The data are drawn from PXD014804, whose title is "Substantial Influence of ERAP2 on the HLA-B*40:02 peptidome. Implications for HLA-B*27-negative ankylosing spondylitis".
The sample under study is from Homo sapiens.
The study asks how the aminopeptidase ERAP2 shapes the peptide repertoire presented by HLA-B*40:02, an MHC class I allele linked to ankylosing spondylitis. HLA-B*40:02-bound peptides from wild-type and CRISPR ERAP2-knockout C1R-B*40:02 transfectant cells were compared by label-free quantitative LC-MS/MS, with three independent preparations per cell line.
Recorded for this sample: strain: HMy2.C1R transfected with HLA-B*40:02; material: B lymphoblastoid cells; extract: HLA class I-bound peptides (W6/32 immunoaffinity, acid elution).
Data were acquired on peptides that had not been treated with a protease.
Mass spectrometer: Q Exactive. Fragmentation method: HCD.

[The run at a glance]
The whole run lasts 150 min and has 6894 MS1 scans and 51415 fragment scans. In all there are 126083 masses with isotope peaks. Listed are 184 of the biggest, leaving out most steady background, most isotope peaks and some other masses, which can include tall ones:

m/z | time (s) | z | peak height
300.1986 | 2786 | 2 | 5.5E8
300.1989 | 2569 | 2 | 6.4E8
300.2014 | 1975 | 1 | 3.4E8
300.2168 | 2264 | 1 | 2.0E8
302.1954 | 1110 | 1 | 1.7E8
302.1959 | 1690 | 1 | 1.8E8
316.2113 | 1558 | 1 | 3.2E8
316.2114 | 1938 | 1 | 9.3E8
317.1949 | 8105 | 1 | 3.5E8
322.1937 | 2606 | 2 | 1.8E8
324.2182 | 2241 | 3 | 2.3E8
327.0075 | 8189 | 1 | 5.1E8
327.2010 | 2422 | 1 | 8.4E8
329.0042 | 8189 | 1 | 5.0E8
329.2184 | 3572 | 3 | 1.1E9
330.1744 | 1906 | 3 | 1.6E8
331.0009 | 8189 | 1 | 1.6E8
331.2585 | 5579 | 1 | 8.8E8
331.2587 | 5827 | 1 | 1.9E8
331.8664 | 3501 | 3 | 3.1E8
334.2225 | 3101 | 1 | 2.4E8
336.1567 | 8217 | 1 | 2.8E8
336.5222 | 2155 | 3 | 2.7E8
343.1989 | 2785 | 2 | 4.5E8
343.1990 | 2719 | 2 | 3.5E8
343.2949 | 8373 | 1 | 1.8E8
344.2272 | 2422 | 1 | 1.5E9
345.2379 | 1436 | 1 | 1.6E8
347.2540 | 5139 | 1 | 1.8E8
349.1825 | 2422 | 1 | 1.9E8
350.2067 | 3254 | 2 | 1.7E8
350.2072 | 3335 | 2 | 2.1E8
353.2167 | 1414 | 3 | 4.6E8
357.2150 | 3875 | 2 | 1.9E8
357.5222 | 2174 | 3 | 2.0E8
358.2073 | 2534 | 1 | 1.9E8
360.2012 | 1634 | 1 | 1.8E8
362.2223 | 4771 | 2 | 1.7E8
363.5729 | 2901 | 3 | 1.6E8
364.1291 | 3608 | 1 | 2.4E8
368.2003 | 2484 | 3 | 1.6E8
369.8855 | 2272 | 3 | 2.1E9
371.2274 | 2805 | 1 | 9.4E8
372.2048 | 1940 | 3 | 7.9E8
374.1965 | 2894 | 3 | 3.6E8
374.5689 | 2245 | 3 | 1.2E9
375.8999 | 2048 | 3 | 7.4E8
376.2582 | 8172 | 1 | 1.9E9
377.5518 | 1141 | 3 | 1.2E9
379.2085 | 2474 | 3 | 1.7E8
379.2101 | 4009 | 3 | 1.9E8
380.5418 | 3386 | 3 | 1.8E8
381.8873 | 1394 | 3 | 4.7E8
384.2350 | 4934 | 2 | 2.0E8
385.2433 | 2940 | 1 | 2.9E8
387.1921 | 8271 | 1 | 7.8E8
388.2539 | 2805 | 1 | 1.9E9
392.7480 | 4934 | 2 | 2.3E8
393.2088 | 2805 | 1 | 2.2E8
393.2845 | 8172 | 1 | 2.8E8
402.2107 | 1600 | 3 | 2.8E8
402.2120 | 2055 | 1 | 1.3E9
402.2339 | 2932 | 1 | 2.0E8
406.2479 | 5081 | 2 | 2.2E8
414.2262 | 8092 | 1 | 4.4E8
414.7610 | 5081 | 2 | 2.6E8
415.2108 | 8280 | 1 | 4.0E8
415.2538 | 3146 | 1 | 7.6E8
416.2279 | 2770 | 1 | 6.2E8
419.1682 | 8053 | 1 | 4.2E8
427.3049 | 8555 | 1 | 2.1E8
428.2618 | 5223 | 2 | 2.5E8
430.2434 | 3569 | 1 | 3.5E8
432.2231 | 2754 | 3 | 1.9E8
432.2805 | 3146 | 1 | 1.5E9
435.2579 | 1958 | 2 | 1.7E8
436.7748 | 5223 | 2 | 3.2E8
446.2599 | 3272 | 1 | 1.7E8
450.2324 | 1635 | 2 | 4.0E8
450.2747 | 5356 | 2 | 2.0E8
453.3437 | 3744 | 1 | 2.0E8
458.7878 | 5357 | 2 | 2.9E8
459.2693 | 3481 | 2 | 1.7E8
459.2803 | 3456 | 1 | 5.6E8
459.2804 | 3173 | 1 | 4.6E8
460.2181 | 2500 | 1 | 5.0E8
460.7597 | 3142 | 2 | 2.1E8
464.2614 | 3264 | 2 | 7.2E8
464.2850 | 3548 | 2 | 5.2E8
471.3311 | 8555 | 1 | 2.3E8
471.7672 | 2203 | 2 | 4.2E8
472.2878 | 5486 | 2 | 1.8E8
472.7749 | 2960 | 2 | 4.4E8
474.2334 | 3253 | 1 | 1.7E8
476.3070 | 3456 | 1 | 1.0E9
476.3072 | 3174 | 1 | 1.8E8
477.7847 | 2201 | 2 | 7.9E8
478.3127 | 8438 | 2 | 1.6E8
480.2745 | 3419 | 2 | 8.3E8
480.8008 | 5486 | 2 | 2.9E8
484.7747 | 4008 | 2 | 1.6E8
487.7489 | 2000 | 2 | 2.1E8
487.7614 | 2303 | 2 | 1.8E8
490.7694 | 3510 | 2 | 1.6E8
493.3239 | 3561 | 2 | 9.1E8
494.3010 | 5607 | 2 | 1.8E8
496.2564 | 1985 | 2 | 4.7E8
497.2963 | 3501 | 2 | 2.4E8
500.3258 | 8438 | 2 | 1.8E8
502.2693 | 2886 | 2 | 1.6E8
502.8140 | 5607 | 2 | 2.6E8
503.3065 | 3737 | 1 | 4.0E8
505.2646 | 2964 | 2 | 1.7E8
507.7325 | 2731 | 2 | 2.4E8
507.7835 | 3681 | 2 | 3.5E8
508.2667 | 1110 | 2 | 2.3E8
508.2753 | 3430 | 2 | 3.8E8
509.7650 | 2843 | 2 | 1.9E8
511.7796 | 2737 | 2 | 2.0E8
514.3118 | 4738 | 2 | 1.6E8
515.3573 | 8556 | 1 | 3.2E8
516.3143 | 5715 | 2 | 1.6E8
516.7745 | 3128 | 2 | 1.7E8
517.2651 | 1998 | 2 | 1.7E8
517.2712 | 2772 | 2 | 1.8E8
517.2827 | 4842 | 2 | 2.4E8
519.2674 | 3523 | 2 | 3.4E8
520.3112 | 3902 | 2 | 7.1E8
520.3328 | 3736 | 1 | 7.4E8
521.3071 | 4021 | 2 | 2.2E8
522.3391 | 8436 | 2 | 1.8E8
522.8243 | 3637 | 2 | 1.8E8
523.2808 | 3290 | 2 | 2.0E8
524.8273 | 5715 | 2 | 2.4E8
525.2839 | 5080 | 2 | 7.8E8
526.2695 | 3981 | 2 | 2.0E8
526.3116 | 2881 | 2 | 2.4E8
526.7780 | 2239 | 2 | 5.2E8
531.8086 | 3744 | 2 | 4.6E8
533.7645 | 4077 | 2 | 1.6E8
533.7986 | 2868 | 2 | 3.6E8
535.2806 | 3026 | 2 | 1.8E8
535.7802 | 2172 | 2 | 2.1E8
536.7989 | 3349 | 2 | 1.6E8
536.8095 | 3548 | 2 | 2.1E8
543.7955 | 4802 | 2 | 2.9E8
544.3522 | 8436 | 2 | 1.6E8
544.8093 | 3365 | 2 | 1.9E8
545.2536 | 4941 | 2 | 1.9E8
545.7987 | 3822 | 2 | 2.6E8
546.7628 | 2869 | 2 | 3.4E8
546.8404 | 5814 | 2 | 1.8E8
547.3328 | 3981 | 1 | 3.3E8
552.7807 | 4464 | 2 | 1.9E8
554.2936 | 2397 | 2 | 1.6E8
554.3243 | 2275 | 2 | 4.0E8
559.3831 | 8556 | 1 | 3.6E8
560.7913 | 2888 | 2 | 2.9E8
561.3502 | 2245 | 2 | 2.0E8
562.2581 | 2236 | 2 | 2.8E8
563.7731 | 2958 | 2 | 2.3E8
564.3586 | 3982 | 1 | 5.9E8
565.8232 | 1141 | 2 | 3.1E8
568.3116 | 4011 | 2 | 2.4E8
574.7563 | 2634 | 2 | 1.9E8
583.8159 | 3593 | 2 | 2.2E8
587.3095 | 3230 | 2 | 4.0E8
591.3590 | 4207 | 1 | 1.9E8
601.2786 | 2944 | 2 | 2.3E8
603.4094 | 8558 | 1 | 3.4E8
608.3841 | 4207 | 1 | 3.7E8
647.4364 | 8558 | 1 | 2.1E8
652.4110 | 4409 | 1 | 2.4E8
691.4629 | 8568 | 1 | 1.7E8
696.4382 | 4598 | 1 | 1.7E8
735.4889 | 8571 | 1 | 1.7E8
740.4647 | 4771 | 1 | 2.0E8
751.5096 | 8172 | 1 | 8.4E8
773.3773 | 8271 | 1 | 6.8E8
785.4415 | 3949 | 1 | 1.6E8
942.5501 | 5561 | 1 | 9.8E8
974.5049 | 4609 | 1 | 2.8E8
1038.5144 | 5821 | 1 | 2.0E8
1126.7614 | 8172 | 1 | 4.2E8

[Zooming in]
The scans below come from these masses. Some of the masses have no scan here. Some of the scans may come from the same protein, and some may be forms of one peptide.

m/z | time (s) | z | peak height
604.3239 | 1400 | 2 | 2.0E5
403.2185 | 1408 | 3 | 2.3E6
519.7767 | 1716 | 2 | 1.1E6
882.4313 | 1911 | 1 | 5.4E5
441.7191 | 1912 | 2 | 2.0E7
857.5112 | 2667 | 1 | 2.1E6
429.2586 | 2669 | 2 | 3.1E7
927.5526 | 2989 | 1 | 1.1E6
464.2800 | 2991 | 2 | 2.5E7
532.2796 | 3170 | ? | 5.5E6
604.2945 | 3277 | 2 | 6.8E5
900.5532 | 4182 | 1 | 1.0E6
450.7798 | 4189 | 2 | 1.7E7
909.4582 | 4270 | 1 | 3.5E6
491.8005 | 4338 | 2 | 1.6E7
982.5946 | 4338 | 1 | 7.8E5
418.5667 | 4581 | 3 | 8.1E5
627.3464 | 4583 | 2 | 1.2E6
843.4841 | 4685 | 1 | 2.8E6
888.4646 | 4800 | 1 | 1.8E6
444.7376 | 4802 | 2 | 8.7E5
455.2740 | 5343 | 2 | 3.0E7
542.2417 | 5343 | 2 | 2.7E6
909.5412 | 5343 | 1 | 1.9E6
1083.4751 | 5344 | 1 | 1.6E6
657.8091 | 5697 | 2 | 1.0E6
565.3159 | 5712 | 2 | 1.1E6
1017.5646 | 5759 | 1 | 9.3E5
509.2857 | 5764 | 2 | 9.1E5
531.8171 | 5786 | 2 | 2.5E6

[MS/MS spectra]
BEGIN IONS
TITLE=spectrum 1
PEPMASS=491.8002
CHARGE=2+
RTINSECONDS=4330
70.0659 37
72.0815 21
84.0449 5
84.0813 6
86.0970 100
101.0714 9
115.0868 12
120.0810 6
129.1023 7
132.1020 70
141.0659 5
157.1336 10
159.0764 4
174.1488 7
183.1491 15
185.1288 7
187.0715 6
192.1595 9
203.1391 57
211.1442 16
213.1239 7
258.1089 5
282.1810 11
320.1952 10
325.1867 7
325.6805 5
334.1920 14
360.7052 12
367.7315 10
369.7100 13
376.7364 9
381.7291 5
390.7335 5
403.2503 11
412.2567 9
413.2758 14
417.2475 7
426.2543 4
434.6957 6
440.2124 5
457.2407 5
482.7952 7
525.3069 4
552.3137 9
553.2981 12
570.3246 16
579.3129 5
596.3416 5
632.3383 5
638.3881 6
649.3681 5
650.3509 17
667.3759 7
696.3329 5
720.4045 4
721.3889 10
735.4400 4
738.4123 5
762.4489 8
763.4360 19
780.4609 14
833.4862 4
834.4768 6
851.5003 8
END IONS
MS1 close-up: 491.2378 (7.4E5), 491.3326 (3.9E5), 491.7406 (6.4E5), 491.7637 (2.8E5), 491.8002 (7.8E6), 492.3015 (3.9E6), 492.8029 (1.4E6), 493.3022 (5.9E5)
Identified fragments: 132.1020 = y1; 203.1391 = y2; 413.2758 = y4; 258.1089 = b2; 457.2407 = b4; 570.3246 = b5; 667.3759 = b6; 334.1920 = b6^2; 780.4609 = b7; 390.7335 = b7^2; 851.5003 = b8; 426.2543 = b8^2; 185.1288 = y2-H2O; 440.2124 = b4-NH3; 552.3137 = b5-H2O; 553.2981 = b5-NH3; 649.3681 = b6-H2O; 650.3509 = b6-NH3; 325.1867 = b6-H2O^2; 325.6805 = b6-NH3^2; 762.4489 = b7-H2O; 763.4360 = b7-NH3; 381.7291 = b7-H2O^2; 833.4862 = b8-H2O; 834.4768 = b8-NH3; 417.2475 = b8-H2O^2; 101.0714 = a1; 482.7952 = prec-H2O^2; 183.1491 = internal-IP-CO; 211.1442 = internal-IP; 282.1810 = internal-AIP; 70.0659 = P immonium; 84.0449 = E-H2O immonium; 84.0813 = K-NH3 immonium; 86.0970 = L/I immonium
Sequence: QEKAIPLAL
Confidence in the match: almost certain, 99%

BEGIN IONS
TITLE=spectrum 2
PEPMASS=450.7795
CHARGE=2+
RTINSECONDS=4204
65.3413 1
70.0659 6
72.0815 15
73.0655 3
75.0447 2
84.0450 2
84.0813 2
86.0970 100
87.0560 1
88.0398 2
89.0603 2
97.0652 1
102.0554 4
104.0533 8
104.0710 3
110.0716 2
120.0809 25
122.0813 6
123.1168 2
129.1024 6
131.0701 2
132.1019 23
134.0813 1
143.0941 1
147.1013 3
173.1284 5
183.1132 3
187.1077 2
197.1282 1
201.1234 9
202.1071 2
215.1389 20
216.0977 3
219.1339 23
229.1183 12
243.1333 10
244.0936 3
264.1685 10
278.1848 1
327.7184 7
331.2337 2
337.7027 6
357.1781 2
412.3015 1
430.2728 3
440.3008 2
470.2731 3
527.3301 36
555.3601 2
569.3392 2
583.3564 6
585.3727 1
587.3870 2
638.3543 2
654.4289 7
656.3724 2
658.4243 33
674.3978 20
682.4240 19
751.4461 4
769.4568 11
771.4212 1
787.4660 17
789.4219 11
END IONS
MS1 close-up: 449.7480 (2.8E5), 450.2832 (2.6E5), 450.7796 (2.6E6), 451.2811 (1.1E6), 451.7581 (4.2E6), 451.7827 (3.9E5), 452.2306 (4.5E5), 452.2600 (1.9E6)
Identified fragments: 132.1019 = y1; 219.1339 = y2; 587.3870 = y5; 658.4243 = y6; 787.4660 = y7; 243.1333 = b2; 470.2731 = b4; 583.3564 = b5; 682.4240 = b6; 769.4568 = b7; 201.1234 = y2-H2O; 751.4461 = b7-H2O; 215.1389 = a2; 555.3601 = a5; 654.4289 = a6; 187.1077 = internal-VS; 440.3008 = internal-ARLV; 72.0815 = V immonium; 84.0450 = E-H2O immonium; 86.0970 = L/I immonium; 102.0554 = E immonium
Sequence: LEARLVSL
Confidence in the match: almost certain, 99%

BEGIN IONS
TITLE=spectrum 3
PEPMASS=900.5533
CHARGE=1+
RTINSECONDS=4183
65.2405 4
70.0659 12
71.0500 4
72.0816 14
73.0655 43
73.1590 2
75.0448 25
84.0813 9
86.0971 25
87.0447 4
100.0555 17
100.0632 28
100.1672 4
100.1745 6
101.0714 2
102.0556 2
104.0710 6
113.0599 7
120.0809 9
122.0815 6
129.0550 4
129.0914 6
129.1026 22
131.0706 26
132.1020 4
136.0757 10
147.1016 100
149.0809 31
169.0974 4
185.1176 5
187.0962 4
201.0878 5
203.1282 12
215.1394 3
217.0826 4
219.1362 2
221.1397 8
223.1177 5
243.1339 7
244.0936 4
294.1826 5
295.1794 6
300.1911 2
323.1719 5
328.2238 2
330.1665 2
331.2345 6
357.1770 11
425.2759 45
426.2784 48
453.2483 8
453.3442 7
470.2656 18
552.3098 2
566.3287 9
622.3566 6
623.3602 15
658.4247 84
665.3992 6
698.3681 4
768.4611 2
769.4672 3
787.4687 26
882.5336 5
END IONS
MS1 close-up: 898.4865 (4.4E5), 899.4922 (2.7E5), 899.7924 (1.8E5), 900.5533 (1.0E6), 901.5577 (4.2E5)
Same neutral mass as scan 2, at another charge and at about the same time. Shared peaks include that scan's b2, y1, y2, y6 and y7.
Identified fragments: 132.1020 = y1; 219.1362 = y2; 658.4247 = y6; 787.4687 = y7; 243.1339 = b2; 300.1911 = y3-H2O; 453.2483 = b4-NH3; 566.3287 = b5-NH3; 665.3992 = b6-NH3; 215.1394 = a2; 882.5336 = prec-H2O; 72.0816 = V immonium; 86.0971 = L/I immonium; 102.0556 = E immonium
Sequence: LEARLVSL
Confidence in the match: almost certain, 99%

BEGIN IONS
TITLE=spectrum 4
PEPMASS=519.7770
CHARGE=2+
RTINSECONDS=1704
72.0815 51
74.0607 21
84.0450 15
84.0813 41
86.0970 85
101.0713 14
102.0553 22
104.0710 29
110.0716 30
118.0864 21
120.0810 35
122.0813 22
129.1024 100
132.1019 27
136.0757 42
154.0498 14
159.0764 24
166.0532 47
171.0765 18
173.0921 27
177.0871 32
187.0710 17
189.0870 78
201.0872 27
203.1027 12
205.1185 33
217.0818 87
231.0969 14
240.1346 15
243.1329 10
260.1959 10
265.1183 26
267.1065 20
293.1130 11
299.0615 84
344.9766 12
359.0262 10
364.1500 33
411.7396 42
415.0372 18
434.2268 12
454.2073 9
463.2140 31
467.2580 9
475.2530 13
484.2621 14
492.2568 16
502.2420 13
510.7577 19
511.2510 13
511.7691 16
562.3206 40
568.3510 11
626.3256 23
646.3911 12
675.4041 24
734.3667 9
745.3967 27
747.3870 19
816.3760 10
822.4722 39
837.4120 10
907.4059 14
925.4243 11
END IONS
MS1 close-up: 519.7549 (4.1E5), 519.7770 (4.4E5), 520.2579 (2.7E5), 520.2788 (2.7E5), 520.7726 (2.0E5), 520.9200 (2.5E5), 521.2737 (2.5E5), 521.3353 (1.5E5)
Identified fragments: 177.0871 = y2; 434.2268 = y4; 562.3206 = y5; 675.4041 = y6; 822.4722 = y7; 411.7396 = y7^2; 217.0818 = b2; 364.1500 = b3; 734.3667 = b6; 475.2530 = b8^2; 159.0764 = y2-H2O; 467.2580 = y8-H2O^2; 189.0870 = a2; 84.0450 = E-H2O immonium; 84.0813 = K-NH3 immonium; 86.0970 = L/I immonium; 102.0553 = E immonium; 120.0810 = F immonium
Sequence: SEFIKEKSA
Confidence in the match: almost certain, 99%

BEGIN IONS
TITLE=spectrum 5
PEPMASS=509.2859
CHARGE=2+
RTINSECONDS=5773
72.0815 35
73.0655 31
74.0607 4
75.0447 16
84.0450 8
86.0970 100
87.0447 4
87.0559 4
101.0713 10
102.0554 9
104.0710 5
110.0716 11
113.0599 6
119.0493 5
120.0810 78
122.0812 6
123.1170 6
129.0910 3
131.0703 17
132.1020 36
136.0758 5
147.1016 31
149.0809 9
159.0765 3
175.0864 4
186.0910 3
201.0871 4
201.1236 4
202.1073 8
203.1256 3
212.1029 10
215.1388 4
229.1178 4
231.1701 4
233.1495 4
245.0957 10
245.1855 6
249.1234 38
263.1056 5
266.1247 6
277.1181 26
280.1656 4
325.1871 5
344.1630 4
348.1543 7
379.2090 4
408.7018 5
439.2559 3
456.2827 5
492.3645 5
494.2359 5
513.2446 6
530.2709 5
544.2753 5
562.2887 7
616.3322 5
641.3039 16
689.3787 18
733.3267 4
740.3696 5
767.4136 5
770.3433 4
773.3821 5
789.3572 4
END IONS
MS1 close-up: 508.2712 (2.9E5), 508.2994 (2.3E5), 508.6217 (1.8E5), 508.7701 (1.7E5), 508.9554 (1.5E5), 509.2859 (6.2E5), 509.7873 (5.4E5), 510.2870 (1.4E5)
Identified fragments: 132.1020 = y1; 245.1855 = y2; 456.2827 = y4; 277.1181 = b2; 348.1543 = b3; 562.2887 = b5; 773.3821 = b7; 439.2559 = y4-NH3; 544.2753 = b5-H2O; 249.1234 = a2; 201.0871 = internal-EA; 212.1029 = internal-PN; 215.1388 = internal-LT; 325.1871 = internal-PNL; 74.0607 = T immonium; 84.0450 = E-H2O immonium; 86.0970 = L/I immonium; 87.0559 = N immonium; 102.0554 = E immonium; 120.0810 = F immonium
Sequence: FEALTPNLL
Confidence in the match: almost certain, 99%

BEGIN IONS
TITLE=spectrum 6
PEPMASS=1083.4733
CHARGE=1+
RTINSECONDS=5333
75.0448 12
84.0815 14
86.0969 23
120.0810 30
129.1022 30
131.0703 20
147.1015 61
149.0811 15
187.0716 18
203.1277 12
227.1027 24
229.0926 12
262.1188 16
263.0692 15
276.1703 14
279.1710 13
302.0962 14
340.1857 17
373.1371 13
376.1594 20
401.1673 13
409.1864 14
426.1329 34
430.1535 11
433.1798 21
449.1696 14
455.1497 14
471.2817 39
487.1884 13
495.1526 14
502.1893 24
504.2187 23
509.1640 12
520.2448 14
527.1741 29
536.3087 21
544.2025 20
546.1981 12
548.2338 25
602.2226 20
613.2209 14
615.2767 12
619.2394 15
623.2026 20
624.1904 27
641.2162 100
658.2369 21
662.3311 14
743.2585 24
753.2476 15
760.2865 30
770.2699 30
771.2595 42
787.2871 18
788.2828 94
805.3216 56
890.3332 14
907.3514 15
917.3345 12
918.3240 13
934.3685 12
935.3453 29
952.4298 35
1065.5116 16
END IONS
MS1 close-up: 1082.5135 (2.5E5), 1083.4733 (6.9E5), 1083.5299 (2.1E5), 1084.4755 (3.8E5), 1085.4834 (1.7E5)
Identified fragments: 279.1710 = y2; 187.0716 = b2; 302.0962 = b3; 373.1371 = b4; 430.1535 = b5; 544.2025 = b6; 658.2369 = b7; 805.3216 = b8; 527.1741 = b6-NH3; 641.2162 = b7-NH3; 787.2871 = b8-H2O; 788.2828 = b8-NH3; 934.3685 = b9-H2O; 935.3453 = b9-NH3; 376.1594 = internal-NNF; 409.1864 = internal-NFF; 86.0969 = L/I immonium; 120.0810 = F immonium
Sequence: GEDAGNNFFL
Confidence in the match: almost certain, 99%

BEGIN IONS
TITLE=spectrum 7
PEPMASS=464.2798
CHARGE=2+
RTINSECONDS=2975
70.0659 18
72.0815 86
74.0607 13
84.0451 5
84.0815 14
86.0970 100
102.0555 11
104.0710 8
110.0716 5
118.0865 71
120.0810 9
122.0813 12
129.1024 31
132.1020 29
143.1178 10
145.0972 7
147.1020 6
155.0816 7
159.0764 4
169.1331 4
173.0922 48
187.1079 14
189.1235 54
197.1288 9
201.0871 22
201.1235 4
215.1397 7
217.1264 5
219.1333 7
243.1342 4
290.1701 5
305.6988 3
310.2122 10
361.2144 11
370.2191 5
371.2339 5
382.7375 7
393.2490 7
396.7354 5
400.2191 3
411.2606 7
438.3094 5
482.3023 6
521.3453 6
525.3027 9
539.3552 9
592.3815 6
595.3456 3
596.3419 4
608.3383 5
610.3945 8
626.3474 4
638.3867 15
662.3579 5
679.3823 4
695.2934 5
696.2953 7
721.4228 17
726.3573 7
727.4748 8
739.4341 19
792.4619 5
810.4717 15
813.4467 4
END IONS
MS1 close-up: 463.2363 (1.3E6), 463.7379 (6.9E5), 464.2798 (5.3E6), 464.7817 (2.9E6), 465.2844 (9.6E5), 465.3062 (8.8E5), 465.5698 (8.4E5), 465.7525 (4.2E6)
Identified fragments: 118.0865 = y1; 189.1235 = y2; 290.1701 = y3; 727.4748 = y7; 201.0871 = b2; 525.3027 = b5; 638.3867 = b6; 739.4341 = b7; 370.2191 = b7^2; 810.4717 = b8; 721.4228 = b7-H2O; 361.2144 = b7-H2O^2; 792.4619 = b8-H2O; 396.7354 = b8-H2O^2; 173.0922 = a2; 610.3945 = a6; 169.1331 = internal-PV-CO; 197.1288 = internal-PV; 215.1397 = internal-LT; 310.2122 = internal-PVL; 411.2606 = internal-PVLT; 438.3094 = internal-KPVL; 70.0659 = P immonium; 72.0815 = V immonium; 74.0607 = T immonium; 84.0451 = E-H2O immonium; 84.0815 = K-NH3 immonium; 86.0970 = L/I immonium; 102.0555 = E immonium
Sequence: AEKPVLTAV
Confidence in the match: highly likely, 95%

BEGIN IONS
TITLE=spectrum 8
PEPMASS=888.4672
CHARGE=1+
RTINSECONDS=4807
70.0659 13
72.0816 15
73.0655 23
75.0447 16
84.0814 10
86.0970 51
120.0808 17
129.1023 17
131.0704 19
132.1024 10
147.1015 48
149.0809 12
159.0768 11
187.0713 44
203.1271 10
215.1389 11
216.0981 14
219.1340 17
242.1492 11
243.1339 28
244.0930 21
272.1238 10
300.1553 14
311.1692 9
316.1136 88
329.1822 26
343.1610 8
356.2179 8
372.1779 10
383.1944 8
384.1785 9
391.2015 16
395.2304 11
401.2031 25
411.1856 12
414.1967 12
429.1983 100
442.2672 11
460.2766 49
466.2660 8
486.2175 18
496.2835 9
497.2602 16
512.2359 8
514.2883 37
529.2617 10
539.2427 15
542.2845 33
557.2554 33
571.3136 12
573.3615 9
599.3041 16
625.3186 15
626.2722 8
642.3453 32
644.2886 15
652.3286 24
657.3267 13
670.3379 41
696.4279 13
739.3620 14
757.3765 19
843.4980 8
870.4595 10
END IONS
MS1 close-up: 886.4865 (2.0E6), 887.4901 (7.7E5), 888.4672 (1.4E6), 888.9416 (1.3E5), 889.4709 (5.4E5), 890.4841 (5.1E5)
Identified fragments: 132.1024 = y1; 219.1340 = y2; 460.2766 = y5; 573.3615 = y6; 187.0713 = b2; 316.1136 = b3; 429.1983 = b4; 542.2845 = b5; 599.3041 = b6; 670.3379 = b7; 757.3765 = b8; 329.1822 = y4-H2O; 442.2672 = y5-H2O; 411.1856 = b4-H2O; 652.3286 = b7-H2O; 739.3620 = b8-H2O; 159.0768 = a2; 401.2031 = a4; 514.2883 = a5; 642.3453 = a7; 870.4595 = prec-H2O; 215.1389 = internal-EI-CO; 216.0981 = internal-GAS; 242.1492 = internal-LGA; 243.1339 = internal-EI; 356.2179 = internal-EIL; 372.1779 = internal-EEI; 86.0970 = L/I immonium
Sequence: GEEILGASL
Confidence in the match: almost certain, 99%

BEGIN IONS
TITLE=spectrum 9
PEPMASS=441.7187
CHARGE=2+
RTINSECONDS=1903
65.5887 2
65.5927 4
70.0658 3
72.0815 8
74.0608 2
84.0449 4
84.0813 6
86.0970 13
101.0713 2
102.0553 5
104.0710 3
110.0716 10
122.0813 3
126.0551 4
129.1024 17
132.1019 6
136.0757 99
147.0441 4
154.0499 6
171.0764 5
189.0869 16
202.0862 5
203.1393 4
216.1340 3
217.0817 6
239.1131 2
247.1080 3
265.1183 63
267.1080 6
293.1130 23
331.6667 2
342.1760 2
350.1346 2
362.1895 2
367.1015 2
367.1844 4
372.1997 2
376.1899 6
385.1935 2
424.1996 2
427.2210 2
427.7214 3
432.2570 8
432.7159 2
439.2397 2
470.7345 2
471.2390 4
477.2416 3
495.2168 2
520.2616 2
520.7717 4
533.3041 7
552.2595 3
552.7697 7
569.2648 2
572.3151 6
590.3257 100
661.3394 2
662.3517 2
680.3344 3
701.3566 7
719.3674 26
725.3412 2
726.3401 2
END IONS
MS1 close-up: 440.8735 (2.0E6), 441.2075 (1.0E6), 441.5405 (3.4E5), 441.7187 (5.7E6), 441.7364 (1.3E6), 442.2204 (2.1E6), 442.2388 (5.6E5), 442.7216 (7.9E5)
Identified fragments: 132.1019 = y1; 432.2570 = y4; 533.3041 = y5; 590.3257 = y6; 719.3674 = y7; 293.1130 = b2; 350.1346 = b3; 572.3151 = y6-H2O; 701.3566 = y7-H2O; 265.1183 = a2; 432.7159 = prec-H2O^2; 372.1997 = internal-GTGR; 74.0608 = T immonium; 84.0449 = E-H2O immonium; 86.0970 = L/I immonium; 102.0553 = E immonium; 136.0757 = Y immonium
Sequence: YEGTGRSL
Confidence in the match: almost certain, 99%

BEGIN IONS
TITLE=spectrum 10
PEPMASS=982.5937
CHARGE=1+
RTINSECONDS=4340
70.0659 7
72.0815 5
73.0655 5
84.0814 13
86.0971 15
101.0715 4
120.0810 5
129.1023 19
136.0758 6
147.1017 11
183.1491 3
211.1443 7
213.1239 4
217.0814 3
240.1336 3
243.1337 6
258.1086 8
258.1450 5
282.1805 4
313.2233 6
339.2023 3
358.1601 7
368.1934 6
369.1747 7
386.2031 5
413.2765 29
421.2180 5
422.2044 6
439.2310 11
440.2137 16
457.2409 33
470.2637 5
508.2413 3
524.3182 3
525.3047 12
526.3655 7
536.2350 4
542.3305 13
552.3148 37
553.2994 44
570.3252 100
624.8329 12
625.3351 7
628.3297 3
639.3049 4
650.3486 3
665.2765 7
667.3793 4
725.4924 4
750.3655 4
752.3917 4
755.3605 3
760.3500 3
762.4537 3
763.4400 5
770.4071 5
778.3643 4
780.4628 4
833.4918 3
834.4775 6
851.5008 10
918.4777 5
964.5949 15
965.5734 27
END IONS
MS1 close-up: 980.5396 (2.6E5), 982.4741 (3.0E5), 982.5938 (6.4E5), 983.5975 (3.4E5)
Same neutral mass as scan 1, in a different charge state and at about the same time. The peaks in common include scan 1's b2, b4, b5, b6, b7, b8 and y4.
Identified fragments: 413.2765 = y4; 526.3655 = y5; 725.4924 = y7; 258.1086 = b2; 386.2031 = b3; 457.2409 = b4; 570.3252 = b5; 667.3793 = b6; 780.4628 = b7; 851.5008 = b8; 439.2310 = b4-H2O; 440.2137 = b4-NH3; 552.3148 = b5-H2O; 553.2994 = b5-NH3; 650.3486 = b6-NH3; 762.4537 = b7-H2O; 763.4400 = b7-NH3; 833.4918 = b8-H2O; 834.4775 = b8-NH3; 101.0715 = a1; 542.3305 = a5; 965.5734 = prec-NH3; 183.1491 = internal-IP-CO; 211.1443 = internal-IP; 240.1336 = internal-EK-H2O; 258.1450 = internal-EK; 282.1805 = internal-AIP; 313.2233 = internal-KAI; 70.0659 = P immonium; 84.0814 = K-NH3 immonium; 86.0971 = L/I immonium
Sequence: QEKAIPLAL
Confidence in the match: almost certain, 99%

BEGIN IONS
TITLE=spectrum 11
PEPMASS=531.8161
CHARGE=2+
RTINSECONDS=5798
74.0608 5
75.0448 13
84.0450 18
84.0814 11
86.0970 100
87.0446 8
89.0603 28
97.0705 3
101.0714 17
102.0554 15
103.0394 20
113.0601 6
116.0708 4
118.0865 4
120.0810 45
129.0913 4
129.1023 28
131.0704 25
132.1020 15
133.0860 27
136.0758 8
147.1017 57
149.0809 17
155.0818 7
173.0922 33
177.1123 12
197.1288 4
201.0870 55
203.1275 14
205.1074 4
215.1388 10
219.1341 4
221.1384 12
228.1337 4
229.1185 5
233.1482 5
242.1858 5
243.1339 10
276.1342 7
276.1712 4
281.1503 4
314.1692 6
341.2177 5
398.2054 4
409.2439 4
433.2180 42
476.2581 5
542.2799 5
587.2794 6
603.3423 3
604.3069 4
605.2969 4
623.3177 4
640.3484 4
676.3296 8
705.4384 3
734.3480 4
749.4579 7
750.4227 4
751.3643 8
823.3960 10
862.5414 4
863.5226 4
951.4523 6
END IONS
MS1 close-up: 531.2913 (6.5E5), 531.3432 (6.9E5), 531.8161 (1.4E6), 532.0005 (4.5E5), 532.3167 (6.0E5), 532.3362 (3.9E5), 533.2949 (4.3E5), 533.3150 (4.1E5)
Identified fragments: 118.0865 = y1; 281.1503 = y2; 409.2439 = y3; 749.4579 = y7; 862.5414 = y8; 201.0870 = b2; 314.1692 = b3; 173.0922 = a2; 228.1337 = internal-LGG; 341.2177 = internal-LGGL; 84.0450 = E-H2O immonium; 84.0814 = K-NH3 immonium; 86.0970 = L/I immonium; 102.0554 = E immonium; 136.0758 = Y immonium
Sequence: AELGGLLKYV
Confidence in the match: highly likely, 95%

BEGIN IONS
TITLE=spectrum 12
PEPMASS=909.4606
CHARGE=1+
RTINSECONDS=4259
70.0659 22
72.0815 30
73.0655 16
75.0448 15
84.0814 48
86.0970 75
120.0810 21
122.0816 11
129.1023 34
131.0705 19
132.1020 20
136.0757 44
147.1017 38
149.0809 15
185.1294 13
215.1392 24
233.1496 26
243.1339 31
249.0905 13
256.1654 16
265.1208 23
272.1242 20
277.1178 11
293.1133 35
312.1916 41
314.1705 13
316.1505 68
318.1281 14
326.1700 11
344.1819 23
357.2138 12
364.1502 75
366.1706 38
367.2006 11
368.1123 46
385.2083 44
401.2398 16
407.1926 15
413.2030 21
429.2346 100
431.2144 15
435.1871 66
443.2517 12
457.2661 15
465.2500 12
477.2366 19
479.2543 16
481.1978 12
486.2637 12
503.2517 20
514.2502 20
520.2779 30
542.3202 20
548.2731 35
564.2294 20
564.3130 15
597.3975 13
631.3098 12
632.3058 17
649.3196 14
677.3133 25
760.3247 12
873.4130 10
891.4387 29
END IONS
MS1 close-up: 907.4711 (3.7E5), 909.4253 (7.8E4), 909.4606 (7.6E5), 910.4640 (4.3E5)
Identified fragments: 132.1020 = y1; 233.1496 = y2; 293.1133 = b2; 364.1502 = b3; 435.1871 = b4; 548.2731 = b5; 677.3133 = b6; 215.1392 = y2-H2O; 344.1819 = y3-H2O; 457.2661 = y4-H2O; 265.1208 = a2; 407.1926 = a4; 520.2779 = a5; 649.3196 = a6; 891.4387 = prec-H2O; 256.1654 = internal-AAL; 272.1242 = internal-EAA; 314.1705 = internal-ALE; 385.2083 = internal-EAAL; 86.0970 = L/I immonium; 136.0757 = Y immonium
Sequence: YEAALETI
Confidence in the match: almost certain, 98%

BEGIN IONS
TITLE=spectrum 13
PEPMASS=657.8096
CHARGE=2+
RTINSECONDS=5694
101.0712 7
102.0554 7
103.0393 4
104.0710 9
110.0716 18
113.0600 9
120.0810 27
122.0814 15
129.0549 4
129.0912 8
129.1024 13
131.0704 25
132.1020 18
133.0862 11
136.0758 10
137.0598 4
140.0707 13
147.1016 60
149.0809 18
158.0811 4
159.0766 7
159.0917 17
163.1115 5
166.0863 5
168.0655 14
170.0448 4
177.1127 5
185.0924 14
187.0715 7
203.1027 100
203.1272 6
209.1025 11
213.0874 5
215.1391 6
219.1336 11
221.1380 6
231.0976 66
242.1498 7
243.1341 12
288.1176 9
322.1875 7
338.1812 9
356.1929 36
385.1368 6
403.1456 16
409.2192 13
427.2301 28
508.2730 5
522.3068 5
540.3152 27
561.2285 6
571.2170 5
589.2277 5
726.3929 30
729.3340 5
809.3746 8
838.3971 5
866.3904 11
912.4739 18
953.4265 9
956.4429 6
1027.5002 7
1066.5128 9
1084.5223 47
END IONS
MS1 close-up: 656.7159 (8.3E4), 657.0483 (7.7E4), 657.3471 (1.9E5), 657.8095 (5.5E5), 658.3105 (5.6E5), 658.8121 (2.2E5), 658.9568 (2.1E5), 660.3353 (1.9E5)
Identified fragments: 132.1020 = y1; 219.1336 = y2; 356.1929 = y3; 427.2301 = y4; 540.3152 = y5; 726.3929 = y6; 912.4739 = y7; 1027.5002 = y8; 1084.5223 = y9; 231.0976 = b2; 288.1176 = b3; 403.1456 = b4; 589.2277 = b5; 338.1812 = y3-H2O; 409.2192 = y4-H2O; 522.3068 = y5-H2O; 1066.5128 = y9-H2O; 213.0874 = b2-H2O; 385.1368 = b4-H2O; 571.2170 = b5-H2O; 203.1027 = a2; 561.2285 = a5; 159.0766 = internal-EG-CO; 187.0715 = internal-EG; 209.1025 = internal-AH; 322.1875 = internal-LAH; 102.0554 = E immonium; 110.0716 = H immonium; 159.0917 = W immonium
Sequence: TEGDWWLAHSL
Confidence in the match: almost certain, 99%

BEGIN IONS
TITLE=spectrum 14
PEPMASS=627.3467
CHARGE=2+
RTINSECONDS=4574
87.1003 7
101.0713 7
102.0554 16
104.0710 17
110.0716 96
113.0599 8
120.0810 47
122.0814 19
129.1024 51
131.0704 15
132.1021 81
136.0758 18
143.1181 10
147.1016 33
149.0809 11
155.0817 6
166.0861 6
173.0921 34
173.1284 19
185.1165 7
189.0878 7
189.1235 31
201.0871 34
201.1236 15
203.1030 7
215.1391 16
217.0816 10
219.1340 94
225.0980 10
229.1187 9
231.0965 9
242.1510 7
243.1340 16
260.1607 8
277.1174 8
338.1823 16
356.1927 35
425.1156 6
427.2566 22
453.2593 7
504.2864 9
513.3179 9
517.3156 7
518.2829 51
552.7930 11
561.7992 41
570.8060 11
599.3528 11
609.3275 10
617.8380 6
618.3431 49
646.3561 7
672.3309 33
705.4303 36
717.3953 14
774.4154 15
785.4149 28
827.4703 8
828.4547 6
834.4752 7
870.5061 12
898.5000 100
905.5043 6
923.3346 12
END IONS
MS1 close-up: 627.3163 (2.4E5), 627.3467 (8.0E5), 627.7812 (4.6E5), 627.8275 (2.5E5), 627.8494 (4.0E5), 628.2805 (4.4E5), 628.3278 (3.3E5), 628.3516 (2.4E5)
Identified fragments: 132.1021 = y1; 219.1340 = y2; 356.1927 = y3; 672.3309 = b6; 785.4149 = b7; 898.5000 = b8; 518.2829 = b9^2; 561.7992 = b10^2; 201.1236 = y2-H2O; 338.1823 = y3-H2O; 552.7930 = b10-H2O^2; 870.5061 = a8; 618.3431 = prec-H2O^2; 173.0921 = internal-EA-CO; 201.0871 = internal-EA; 225.0980 = internal-HS; 229.1187 = internal-ID; 102.0554 = E immonium; 110.0716 = H immonium
Sequence: REASIDILHSI
Confidence in the match: almost certain, 99%

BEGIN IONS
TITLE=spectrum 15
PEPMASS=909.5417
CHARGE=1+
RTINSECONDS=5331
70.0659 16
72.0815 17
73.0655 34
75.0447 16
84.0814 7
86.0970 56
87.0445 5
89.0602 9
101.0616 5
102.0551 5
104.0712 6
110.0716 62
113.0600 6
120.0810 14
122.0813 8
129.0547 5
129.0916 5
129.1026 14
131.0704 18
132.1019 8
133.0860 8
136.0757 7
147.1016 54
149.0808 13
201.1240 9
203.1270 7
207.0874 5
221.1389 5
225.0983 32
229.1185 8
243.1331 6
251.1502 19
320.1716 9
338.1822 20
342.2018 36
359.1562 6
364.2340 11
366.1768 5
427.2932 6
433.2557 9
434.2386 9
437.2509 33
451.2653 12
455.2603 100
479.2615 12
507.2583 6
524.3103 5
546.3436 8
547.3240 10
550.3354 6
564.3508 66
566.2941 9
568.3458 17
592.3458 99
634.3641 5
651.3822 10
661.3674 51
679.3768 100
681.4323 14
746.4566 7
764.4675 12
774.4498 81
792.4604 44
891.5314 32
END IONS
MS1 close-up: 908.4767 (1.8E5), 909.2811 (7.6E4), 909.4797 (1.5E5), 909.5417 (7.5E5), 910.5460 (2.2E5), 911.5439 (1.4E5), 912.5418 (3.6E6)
Identified fragments: 455.2603 = y4; 568.3458 = y5; 681.4323 = y6; 229.1185 = b2; 342.2018 = b3; 592.3458 = b5; 679.3768 = b6; 792.4604 = b7; 437.2509 = y4-H2O; 550.3354 = y5-H2O; 661.3674 = b6-H2O; 774.4498 = b7-H2O; 201.1240 = a2; 564.3508 = a5; 651.3822 = a6; 764.4675 = a7; 891.5314 = prec-H2O; 207.0874 = internal-HS-H2O; 225.0983 = internal-HS; 251.1502 = internal-LH; 320.1716 = internal-LHS-H2O; 338.1822 = internal-LHS; 364.2340 = internal-ILH; 451.2653 = internal-ILHS; 479.2615 = internal-DILH; 72.0815 = V immonium; 86.0970 = L/I immonium; 110.0716 = H immonium
Sequence: IDILHSIV
Confidence in the match: almost certain, 99%

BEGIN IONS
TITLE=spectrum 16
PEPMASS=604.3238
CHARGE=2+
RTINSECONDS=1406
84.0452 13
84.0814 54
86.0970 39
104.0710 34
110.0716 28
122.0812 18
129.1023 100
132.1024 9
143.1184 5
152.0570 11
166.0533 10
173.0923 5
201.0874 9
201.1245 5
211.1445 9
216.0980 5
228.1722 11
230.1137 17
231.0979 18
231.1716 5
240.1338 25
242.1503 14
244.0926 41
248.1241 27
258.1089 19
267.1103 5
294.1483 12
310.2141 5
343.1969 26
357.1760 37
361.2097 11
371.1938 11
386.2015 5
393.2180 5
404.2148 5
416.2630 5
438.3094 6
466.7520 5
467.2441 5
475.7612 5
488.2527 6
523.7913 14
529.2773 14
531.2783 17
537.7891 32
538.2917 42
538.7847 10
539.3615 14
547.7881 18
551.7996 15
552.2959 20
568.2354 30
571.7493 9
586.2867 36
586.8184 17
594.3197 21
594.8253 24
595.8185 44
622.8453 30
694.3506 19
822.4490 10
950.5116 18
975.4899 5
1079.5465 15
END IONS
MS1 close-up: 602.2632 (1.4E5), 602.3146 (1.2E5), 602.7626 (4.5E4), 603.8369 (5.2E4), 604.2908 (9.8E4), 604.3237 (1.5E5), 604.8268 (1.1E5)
Identified fragments: 132.1024 = y1; 416.2630 = y3; 531.2783 = y4; 694.3506 = y5; 822.4490 = y6; 950.5116 = y7; 475.7612 = y7^2; 1079.5465 = y8; 386.2015 = b3; 538.7847 = b8^2; 242.1503 = y2-H2O; 466.7520 = y7-H2O^2; 467.2441 = y7-NH3^2; 240.1338 = b2-H2O; 595.8185 = prec-NH3^2; 84.0452 = E-H2O immonium; 84.0814 = K-NH3 immonium; 86.0970 = L/I immonium
Sequence: KEQKYDRQL
Confidence in the match: almost certain, 99%

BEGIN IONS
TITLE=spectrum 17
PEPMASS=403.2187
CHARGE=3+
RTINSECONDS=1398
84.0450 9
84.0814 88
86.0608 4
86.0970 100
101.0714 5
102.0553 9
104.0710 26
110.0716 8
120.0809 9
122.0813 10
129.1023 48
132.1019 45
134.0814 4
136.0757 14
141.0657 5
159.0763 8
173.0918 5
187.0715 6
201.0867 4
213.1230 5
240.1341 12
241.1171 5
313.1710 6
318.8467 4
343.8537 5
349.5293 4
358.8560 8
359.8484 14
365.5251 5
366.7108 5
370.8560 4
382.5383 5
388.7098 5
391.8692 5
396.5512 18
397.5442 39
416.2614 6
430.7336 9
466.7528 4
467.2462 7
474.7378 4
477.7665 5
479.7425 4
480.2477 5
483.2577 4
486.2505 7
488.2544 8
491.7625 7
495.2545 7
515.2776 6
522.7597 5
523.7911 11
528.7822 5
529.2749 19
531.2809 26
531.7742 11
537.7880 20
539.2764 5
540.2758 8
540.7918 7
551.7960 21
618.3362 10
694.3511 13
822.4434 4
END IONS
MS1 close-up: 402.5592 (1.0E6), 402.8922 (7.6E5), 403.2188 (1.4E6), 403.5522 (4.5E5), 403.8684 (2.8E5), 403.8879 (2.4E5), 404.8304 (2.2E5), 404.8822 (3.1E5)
Same neutral mass as scan 16, in a different charge state and at about the same time. Recurring here: scan 16's y1, y3, y4, y5 and y6.
Identified fragments: 132.1019 = y1; 416.2614 = y3; 531.2809 = y4; 694.3511 = y5; 822.4434 = y6; 540.2758 = y8^2; 466.7528 = y7-H2O^2; 467.2462 = y7-NH3^2; 240.1341 = b2-H2O; 241.1171 = b2-NH3; 397.5442 = prec-NH3^3; 84.0450 = E-H2O immonium; 84.0814 = K-NH3 immonium; 86.0970 = L/I immonium; 101.0714 = Q immonium; 102.0553 = E immonium; 136.0757 = Y immonium
Sequence: KEQKYDRQL
Confidence in the match: almost certain, 99%

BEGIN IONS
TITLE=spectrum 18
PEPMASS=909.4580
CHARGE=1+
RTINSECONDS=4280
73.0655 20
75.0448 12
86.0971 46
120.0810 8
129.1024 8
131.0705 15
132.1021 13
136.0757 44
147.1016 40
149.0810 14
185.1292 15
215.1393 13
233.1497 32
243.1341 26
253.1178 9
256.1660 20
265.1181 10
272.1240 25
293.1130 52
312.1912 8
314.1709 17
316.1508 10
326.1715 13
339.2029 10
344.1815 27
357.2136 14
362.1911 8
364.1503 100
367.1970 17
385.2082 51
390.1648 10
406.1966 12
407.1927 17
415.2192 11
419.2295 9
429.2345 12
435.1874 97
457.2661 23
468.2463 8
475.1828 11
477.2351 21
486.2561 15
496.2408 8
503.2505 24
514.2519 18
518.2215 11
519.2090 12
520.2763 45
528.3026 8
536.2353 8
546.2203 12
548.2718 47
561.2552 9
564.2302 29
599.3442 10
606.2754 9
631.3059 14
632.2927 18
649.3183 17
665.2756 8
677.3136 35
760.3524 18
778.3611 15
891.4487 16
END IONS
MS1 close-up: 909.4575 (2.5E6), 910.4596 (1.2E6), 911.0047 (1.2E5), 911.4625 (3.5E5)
Same precursor as scan 12 and at about the same time. Shared peaks include that scan's b2, b3, b4, b5, b6, y1 and y2.
Identified fragments: 132.1021 = y1; 233.1497 = y2; 362.1911 = y3; 293.1130 = b2; 364.1503 = b3; 435.1874 = b4; 548.2718 = b5; 677.3136 = b6; 778.3611 = b7; 215.1393 = y2-H2O; 344.1815 = y3-H2O; 457.2661 = y4-H2O; 528.3026 = y5-H2O; 599.3442 = y6-H2O; 760.3524 = b7-H2O; 265.1181 = a2; 407.1927 = a4; 520.2763 = a5; 649.3183 = a6; 891.4487 = prec-H2O; 185.1292 = internal-AL; 243.1341 = internal-LE; 256.1660 = internal-AAL; 272.1240 = internal-EAA; 314.1709 = internal-ALE; 385.2082 = internal-EAAL; 415.2192 = internal-ALET; 86.0971 = L/I immonium; 136.0757 = Y immonium
Sequence: YEAALETI
Confidence in the match: more likely than not, 80%
Close rivals: YEALAETL - less likely, 20%
More than one peptide fits the precursor and some of the fragments.

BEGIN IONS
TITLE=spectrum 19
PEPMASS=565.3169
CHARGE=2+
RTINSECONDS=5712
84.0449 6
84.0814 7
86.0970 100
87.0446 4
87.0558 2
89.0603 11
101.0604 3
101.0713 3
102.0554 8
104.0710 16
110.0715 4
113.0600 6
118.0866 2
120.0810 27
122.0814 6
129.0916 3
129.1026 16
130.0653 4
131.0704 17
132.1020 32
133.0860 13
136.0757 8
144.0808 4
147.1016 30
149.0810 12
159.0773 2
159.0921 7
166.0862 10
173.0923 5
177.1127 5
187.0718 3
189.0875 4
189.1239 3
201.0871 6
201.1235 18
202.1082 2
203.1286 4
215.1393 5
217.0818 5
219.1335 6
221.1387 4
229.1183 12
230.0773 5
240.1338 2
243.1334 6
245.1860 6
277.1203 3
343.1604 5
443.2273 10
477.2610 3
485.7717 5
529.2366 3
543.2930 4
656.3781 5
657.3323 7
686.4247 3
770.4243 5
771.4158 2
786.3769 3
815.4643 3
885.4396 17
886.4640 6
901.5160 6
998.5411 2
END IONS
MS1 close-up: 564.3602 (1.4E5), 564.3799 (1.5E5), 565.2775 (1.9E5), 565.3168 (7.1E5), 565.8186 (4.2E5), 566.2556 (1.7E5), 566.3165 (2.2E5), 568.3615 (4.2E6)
Identified fragments: 132.1020 = y1; 245.1860 = y2; 901.5160 = y7; 229.1183 = b2; 543.2930 = b4; 656.3781 = b5; 770.4243 = b6; 885.4396 = b7; 443.2273 = b7^2; 201.1235 = a2; 230.0773 = internal-ND; 343.1604 = internal-LND; 84.0449 = E-H2O immonium; 84.0814 = K-NH3 immonium; 86.0970 = L/I immonium; 87.0558 = N immonium; 102.0554 = E immonium; 159.0921 = W immonium
Sequence: VEKWLNDLL
Confidence in the match: almost certain, 99%

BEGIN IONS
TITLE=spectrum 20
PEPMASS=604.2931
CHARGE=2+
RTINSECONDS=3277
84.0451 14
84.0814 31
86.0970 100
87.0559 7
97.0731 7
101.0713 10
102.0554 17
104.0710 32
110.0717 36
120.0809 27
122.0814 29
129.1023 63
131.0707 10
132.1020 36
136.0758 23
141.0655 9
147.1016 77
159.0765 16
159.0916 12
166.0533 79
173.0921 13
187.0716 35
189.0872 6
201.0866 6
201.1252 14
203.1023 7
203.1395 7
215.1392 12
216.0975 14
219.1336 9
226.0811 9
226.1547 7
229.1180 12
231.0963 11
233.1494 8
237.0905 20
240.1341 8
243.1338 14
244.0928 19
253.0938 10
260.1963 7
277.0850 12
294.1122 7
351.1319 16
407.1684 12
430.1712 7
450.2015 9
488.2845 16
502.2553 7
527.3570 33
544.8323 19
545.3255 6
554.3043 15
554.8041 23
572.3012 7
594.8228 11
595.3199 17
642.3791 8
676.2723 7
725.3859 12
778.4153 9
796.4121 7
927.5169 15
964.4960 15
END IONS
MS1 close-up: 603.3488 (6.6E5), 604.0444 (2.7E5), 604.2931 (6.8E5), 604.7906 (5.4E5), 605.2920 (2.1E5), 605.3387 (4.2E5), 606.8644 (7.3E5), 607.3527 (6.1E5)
Identified fragments: 166.0533 = y1; 237.0905 = y2; 294.1122 = y3; 351.1319 = y4; 450.2015 = y5; 778.4153 = y8; 964.4960 = y9; 244.0928 = b2; 430.1712 = b3; 173.0921 = y2-CH4SO; 226.0811 = b2-H2O; 87.0559 = a1; 216.0975 = a2; 84.0451 = E-H2O immonium; 84.0814 = K-NH3 immonium; 102.0554 = E immonium; 159.0916 = W immonium
Sequence: NEWKTVVGGAM(+15.99)
Confidence in the match: almost certain, 99%

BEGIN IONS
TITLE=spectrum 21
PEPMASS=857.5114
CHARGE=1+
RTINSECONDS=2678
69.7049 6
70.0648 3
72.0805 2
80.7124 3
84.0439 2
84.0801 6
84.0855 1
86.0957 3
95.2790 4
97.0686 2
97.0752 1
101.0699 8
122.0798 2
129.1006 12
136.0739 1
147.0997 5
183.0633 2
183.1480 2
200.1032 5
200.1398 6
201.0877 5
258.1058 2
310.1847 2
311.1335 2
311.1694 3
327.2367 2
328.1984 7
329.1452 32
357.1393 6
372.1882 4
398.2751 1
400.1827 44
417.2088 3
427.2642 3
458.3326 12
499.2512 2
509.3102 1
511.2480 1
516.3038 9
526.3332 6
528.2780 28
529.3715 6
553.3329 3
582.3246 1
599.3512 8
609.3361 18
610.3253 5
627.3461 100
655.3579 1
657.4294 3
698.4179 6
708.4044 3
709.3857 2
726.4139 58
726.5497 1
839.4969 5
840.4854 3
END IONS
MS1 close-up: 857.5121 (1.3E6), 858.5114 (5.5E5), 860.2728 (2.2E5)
Identified fragments: 458.3326 = y4; 529.3715 = y5; 657.4294 = y6; 201.0877 = b2; 329.1452 = b3; 400.1827 = b4; 528.2780 = b5; 627.3461 = b6; 726.4139 = b7; 511.2480 = b5-NH3; 609.3361 = b6-H2O; 610.3253 = b6-NH3; 708.4044 = b7-H2O; 709.3857 = b7-NH3; 372.1882 = a4; 599.3512 = a6; 698.4179 = a7; 839.4969 = prec-H2O; 840.4854 = prec-NH3; 200.1032 = internal-QA; 200.1398 = internal-AK; 327.2367 = internal-KVV; 328.1984 = internal-QAK; 398.2751 = internal-AKVV; 427.2642 = internal-QAKV; 72.0805 = V immonium; 84.0439 = E-H2O immonium; 84.0801 = K-NH3 immonium; 86.0957 = L/I immonium; 101.0699 = Q immonium
Sequence: AEQAKVVL
Confidence in the match: almost certain, 99%

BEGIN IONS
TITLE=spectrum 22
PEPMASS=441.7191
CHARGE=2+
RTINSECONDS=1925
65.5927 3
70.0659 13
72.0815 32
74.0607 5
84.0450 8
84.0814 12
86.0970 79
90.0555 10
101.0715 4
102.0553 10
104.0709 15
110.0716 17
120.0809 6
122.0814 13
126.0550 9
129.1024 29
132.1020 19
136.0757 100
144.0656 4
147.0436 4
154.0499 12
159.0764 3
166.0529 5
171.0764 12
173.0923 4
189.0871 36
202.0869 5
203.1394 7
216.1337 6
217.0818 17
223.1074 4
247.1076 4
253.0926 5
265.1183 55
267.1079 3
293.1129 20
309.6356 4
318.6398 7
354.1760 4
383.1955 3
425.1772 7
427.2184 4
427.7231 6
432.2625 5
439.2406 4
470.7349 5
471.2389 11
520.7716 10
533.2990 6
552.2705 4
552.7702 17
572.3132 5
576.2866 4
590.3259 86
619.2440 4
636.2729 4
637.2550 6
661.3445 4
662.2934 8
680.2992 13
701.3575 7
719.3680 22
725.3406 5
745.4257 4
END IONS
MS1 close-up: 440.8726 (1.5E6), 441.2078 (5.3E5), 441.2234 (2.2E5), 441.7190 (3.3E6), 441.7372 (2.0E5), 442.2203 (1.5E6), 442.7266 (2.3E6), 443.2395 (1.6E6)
The same precursor as scan 9 and at about the same time. The peaks in common include scan 9's b2, y1, y5, y6 and y7.
Identified fragments: 132.1020 = y1; 533.2990 = y5; 590.3259 = y6; 719.3680 = y7; 293.1129 = b2; 572.3132 = y6-H2O; 701.3575 = y7-H2O; 265.1183 = a2; 159.0764 = internal-GT; 74.0607 = T immonium; 84.0450 = E-H2O immonium; 86.0970 = L/I immonium; 102.0553 = E immonium; 136.0757 = Y immonium
Sequence: YEGTGRSL
Confidence in the match: almost certain, 99%

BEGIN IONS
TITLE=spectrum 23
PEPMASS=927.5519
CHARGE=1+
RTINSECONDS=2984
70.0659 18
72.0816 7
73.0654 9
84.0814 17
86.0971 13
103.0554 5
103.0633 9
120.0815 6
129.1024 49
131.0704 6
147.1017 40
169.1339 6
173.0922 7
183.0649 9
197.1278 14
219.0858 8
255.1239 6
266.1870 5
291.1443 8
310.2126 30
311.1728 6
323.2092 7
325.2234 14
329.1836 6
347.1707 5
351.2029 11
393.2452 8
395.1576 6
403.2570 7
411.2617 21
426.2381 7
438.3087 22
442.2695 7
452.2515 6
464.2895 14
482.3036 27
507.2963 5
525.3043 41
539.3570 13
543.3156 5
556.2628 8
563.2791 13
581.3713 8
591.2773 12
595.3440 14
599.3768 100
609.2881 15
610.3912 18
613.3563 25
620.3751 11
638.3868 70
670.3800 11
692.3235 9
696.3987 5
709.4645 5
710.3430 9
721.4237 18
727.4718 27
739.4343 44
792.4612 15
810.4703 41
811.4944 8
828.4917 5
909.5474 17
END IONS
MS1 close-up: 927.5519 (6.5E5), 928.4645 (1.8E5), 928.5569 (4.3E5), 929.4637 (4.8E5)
The same neutral mass as scan 7, in a different charge state and at about the same time. Shared peaks include scan 7's b5, b6, b7, b8 and y7.
Identified fragments: 403.2570 = y4; 599.3768 = y6; 727.4718 = y7; 329.1836 = b3; 426.2381 = b4; 525.3043 = b5; 638.3868 = b6; 739.4343 = b7; 810.4703 = b8; 581.3713 = y6-H2O; 709.4645 = y7-H2O; 507.2963 = b5-H2O; 620.3751 = b6-H2O; 721.4237 = b7-H2O; 792.4612 = b8-H2O; 173.0922 = a2; 610.3912 = a6; 909.5474 = prec-H2O; 169.1339 = internal-PV-CO; 197.1278 = internal-PV; 310.2126 = internal-PVL; 325.2234 = internal-KPV; 411.2617 = internal-PVLT; 438.3087 = internal-KPVL; 70.0659 = P immonium; 72.0816 = V immonium; 84.0814 = K-NH3 immonium; 86.0971 = L/I immonium
Sequence: AEKPVLTAV
Confidence in the match: almost certain, 99%

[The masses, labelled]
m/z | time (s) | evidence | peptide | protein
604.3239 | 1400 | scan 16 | KEQKYDRQL | NAE1
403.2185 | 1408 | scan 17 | KEQKYDRQL | NAE1
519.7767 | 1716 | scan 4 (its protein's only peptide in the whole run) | SEFIKEKSA | DNAAF2 (rests on one peptide)
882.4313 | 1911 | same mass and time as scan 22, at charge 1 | YEGTGRSL | NAT10
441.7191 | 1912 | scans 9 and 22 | YEGTGRSL | NAT10
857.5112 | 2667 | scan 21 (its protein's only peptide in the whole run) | AEQAKVVL | C12orf57 (rests on one peptide)
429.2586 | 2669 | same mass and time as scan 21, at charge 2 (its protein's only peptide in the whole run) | AEQAKVVL | C12orf57 (rests on one peptide)
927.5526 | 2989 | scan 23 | AEKPVLTAV | ZC3H11A (or a close relative)
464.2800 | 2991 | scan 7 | AEKPVLTAV | ZC3H11A (or a close relative)
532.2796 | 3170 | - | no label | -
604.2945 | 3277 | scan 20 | NEWKTVVGGAM(+15.99) | COX4I1
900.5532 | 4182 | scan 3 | LEARLVSL | PSMD11
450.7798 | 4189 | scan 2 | LEARLVSL | PSMD11
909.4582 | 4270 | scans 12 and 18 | YEAALETI | PSMD11
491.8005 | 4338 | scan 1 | QEKAIPLAL | DDX56
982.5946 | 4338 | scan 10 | QEKAIPLAL | DDX56
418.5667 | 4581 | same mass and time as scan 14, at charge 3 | REASIDILHSI | PSMD11
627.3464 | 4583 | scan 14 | REASIDILHSI | PSMD11
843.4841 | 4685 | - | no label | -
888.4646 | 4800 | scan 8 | GEEILGASL | LARS1
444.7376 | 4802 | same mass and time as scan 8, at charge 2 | GEEILGASL | LARS1
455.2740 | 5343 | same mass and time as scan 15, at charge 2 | IDILHSIV | PSMD11
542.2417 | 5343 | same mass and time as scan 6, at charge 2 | GEDAGNNFFL | NAE1
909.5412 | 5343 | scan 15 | IDILHSIV | PSMD11
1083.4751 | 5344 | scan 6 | GEDAGNNFFL | NAE1
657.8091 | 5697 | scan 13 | TEGDWWLAHSL | SRC
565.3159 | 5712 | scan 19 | VEKWLNDLL | NAT10
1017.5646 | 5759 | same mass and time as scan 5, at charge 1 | FEALTPNLL | NAT10
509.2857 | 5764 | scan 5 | FEALTPNLL | NAT10
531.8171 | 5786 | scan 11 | AELGGLLKYV | PSMD11

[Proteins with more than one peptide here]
- Scans 2, 3, 11, 12, 14 and 15: 5 peptides of 26S proteasome non-ATPase regulatory subunit 11 (PSMD11, O00231). These scans cover residues 20-31, 64-73, 129-136 and 397-404 of its 422 residues. Scan 18 may belong here too.
- Scans 5, 9, 19 and 22: 3 peptides of RNA cytidine acetyltransferase (NAT10, Q9H0A0). These scans cover residues 126-134, 416-423 and 477-485 of its 1025 residues.
- Scans 6, 16 and 17: 2 peptides of NEDD8-activating enzyme E1 regulatory subunit (NAE1, Q13564). These scans cover residues 9-17 and 67-76 of its 534 residues.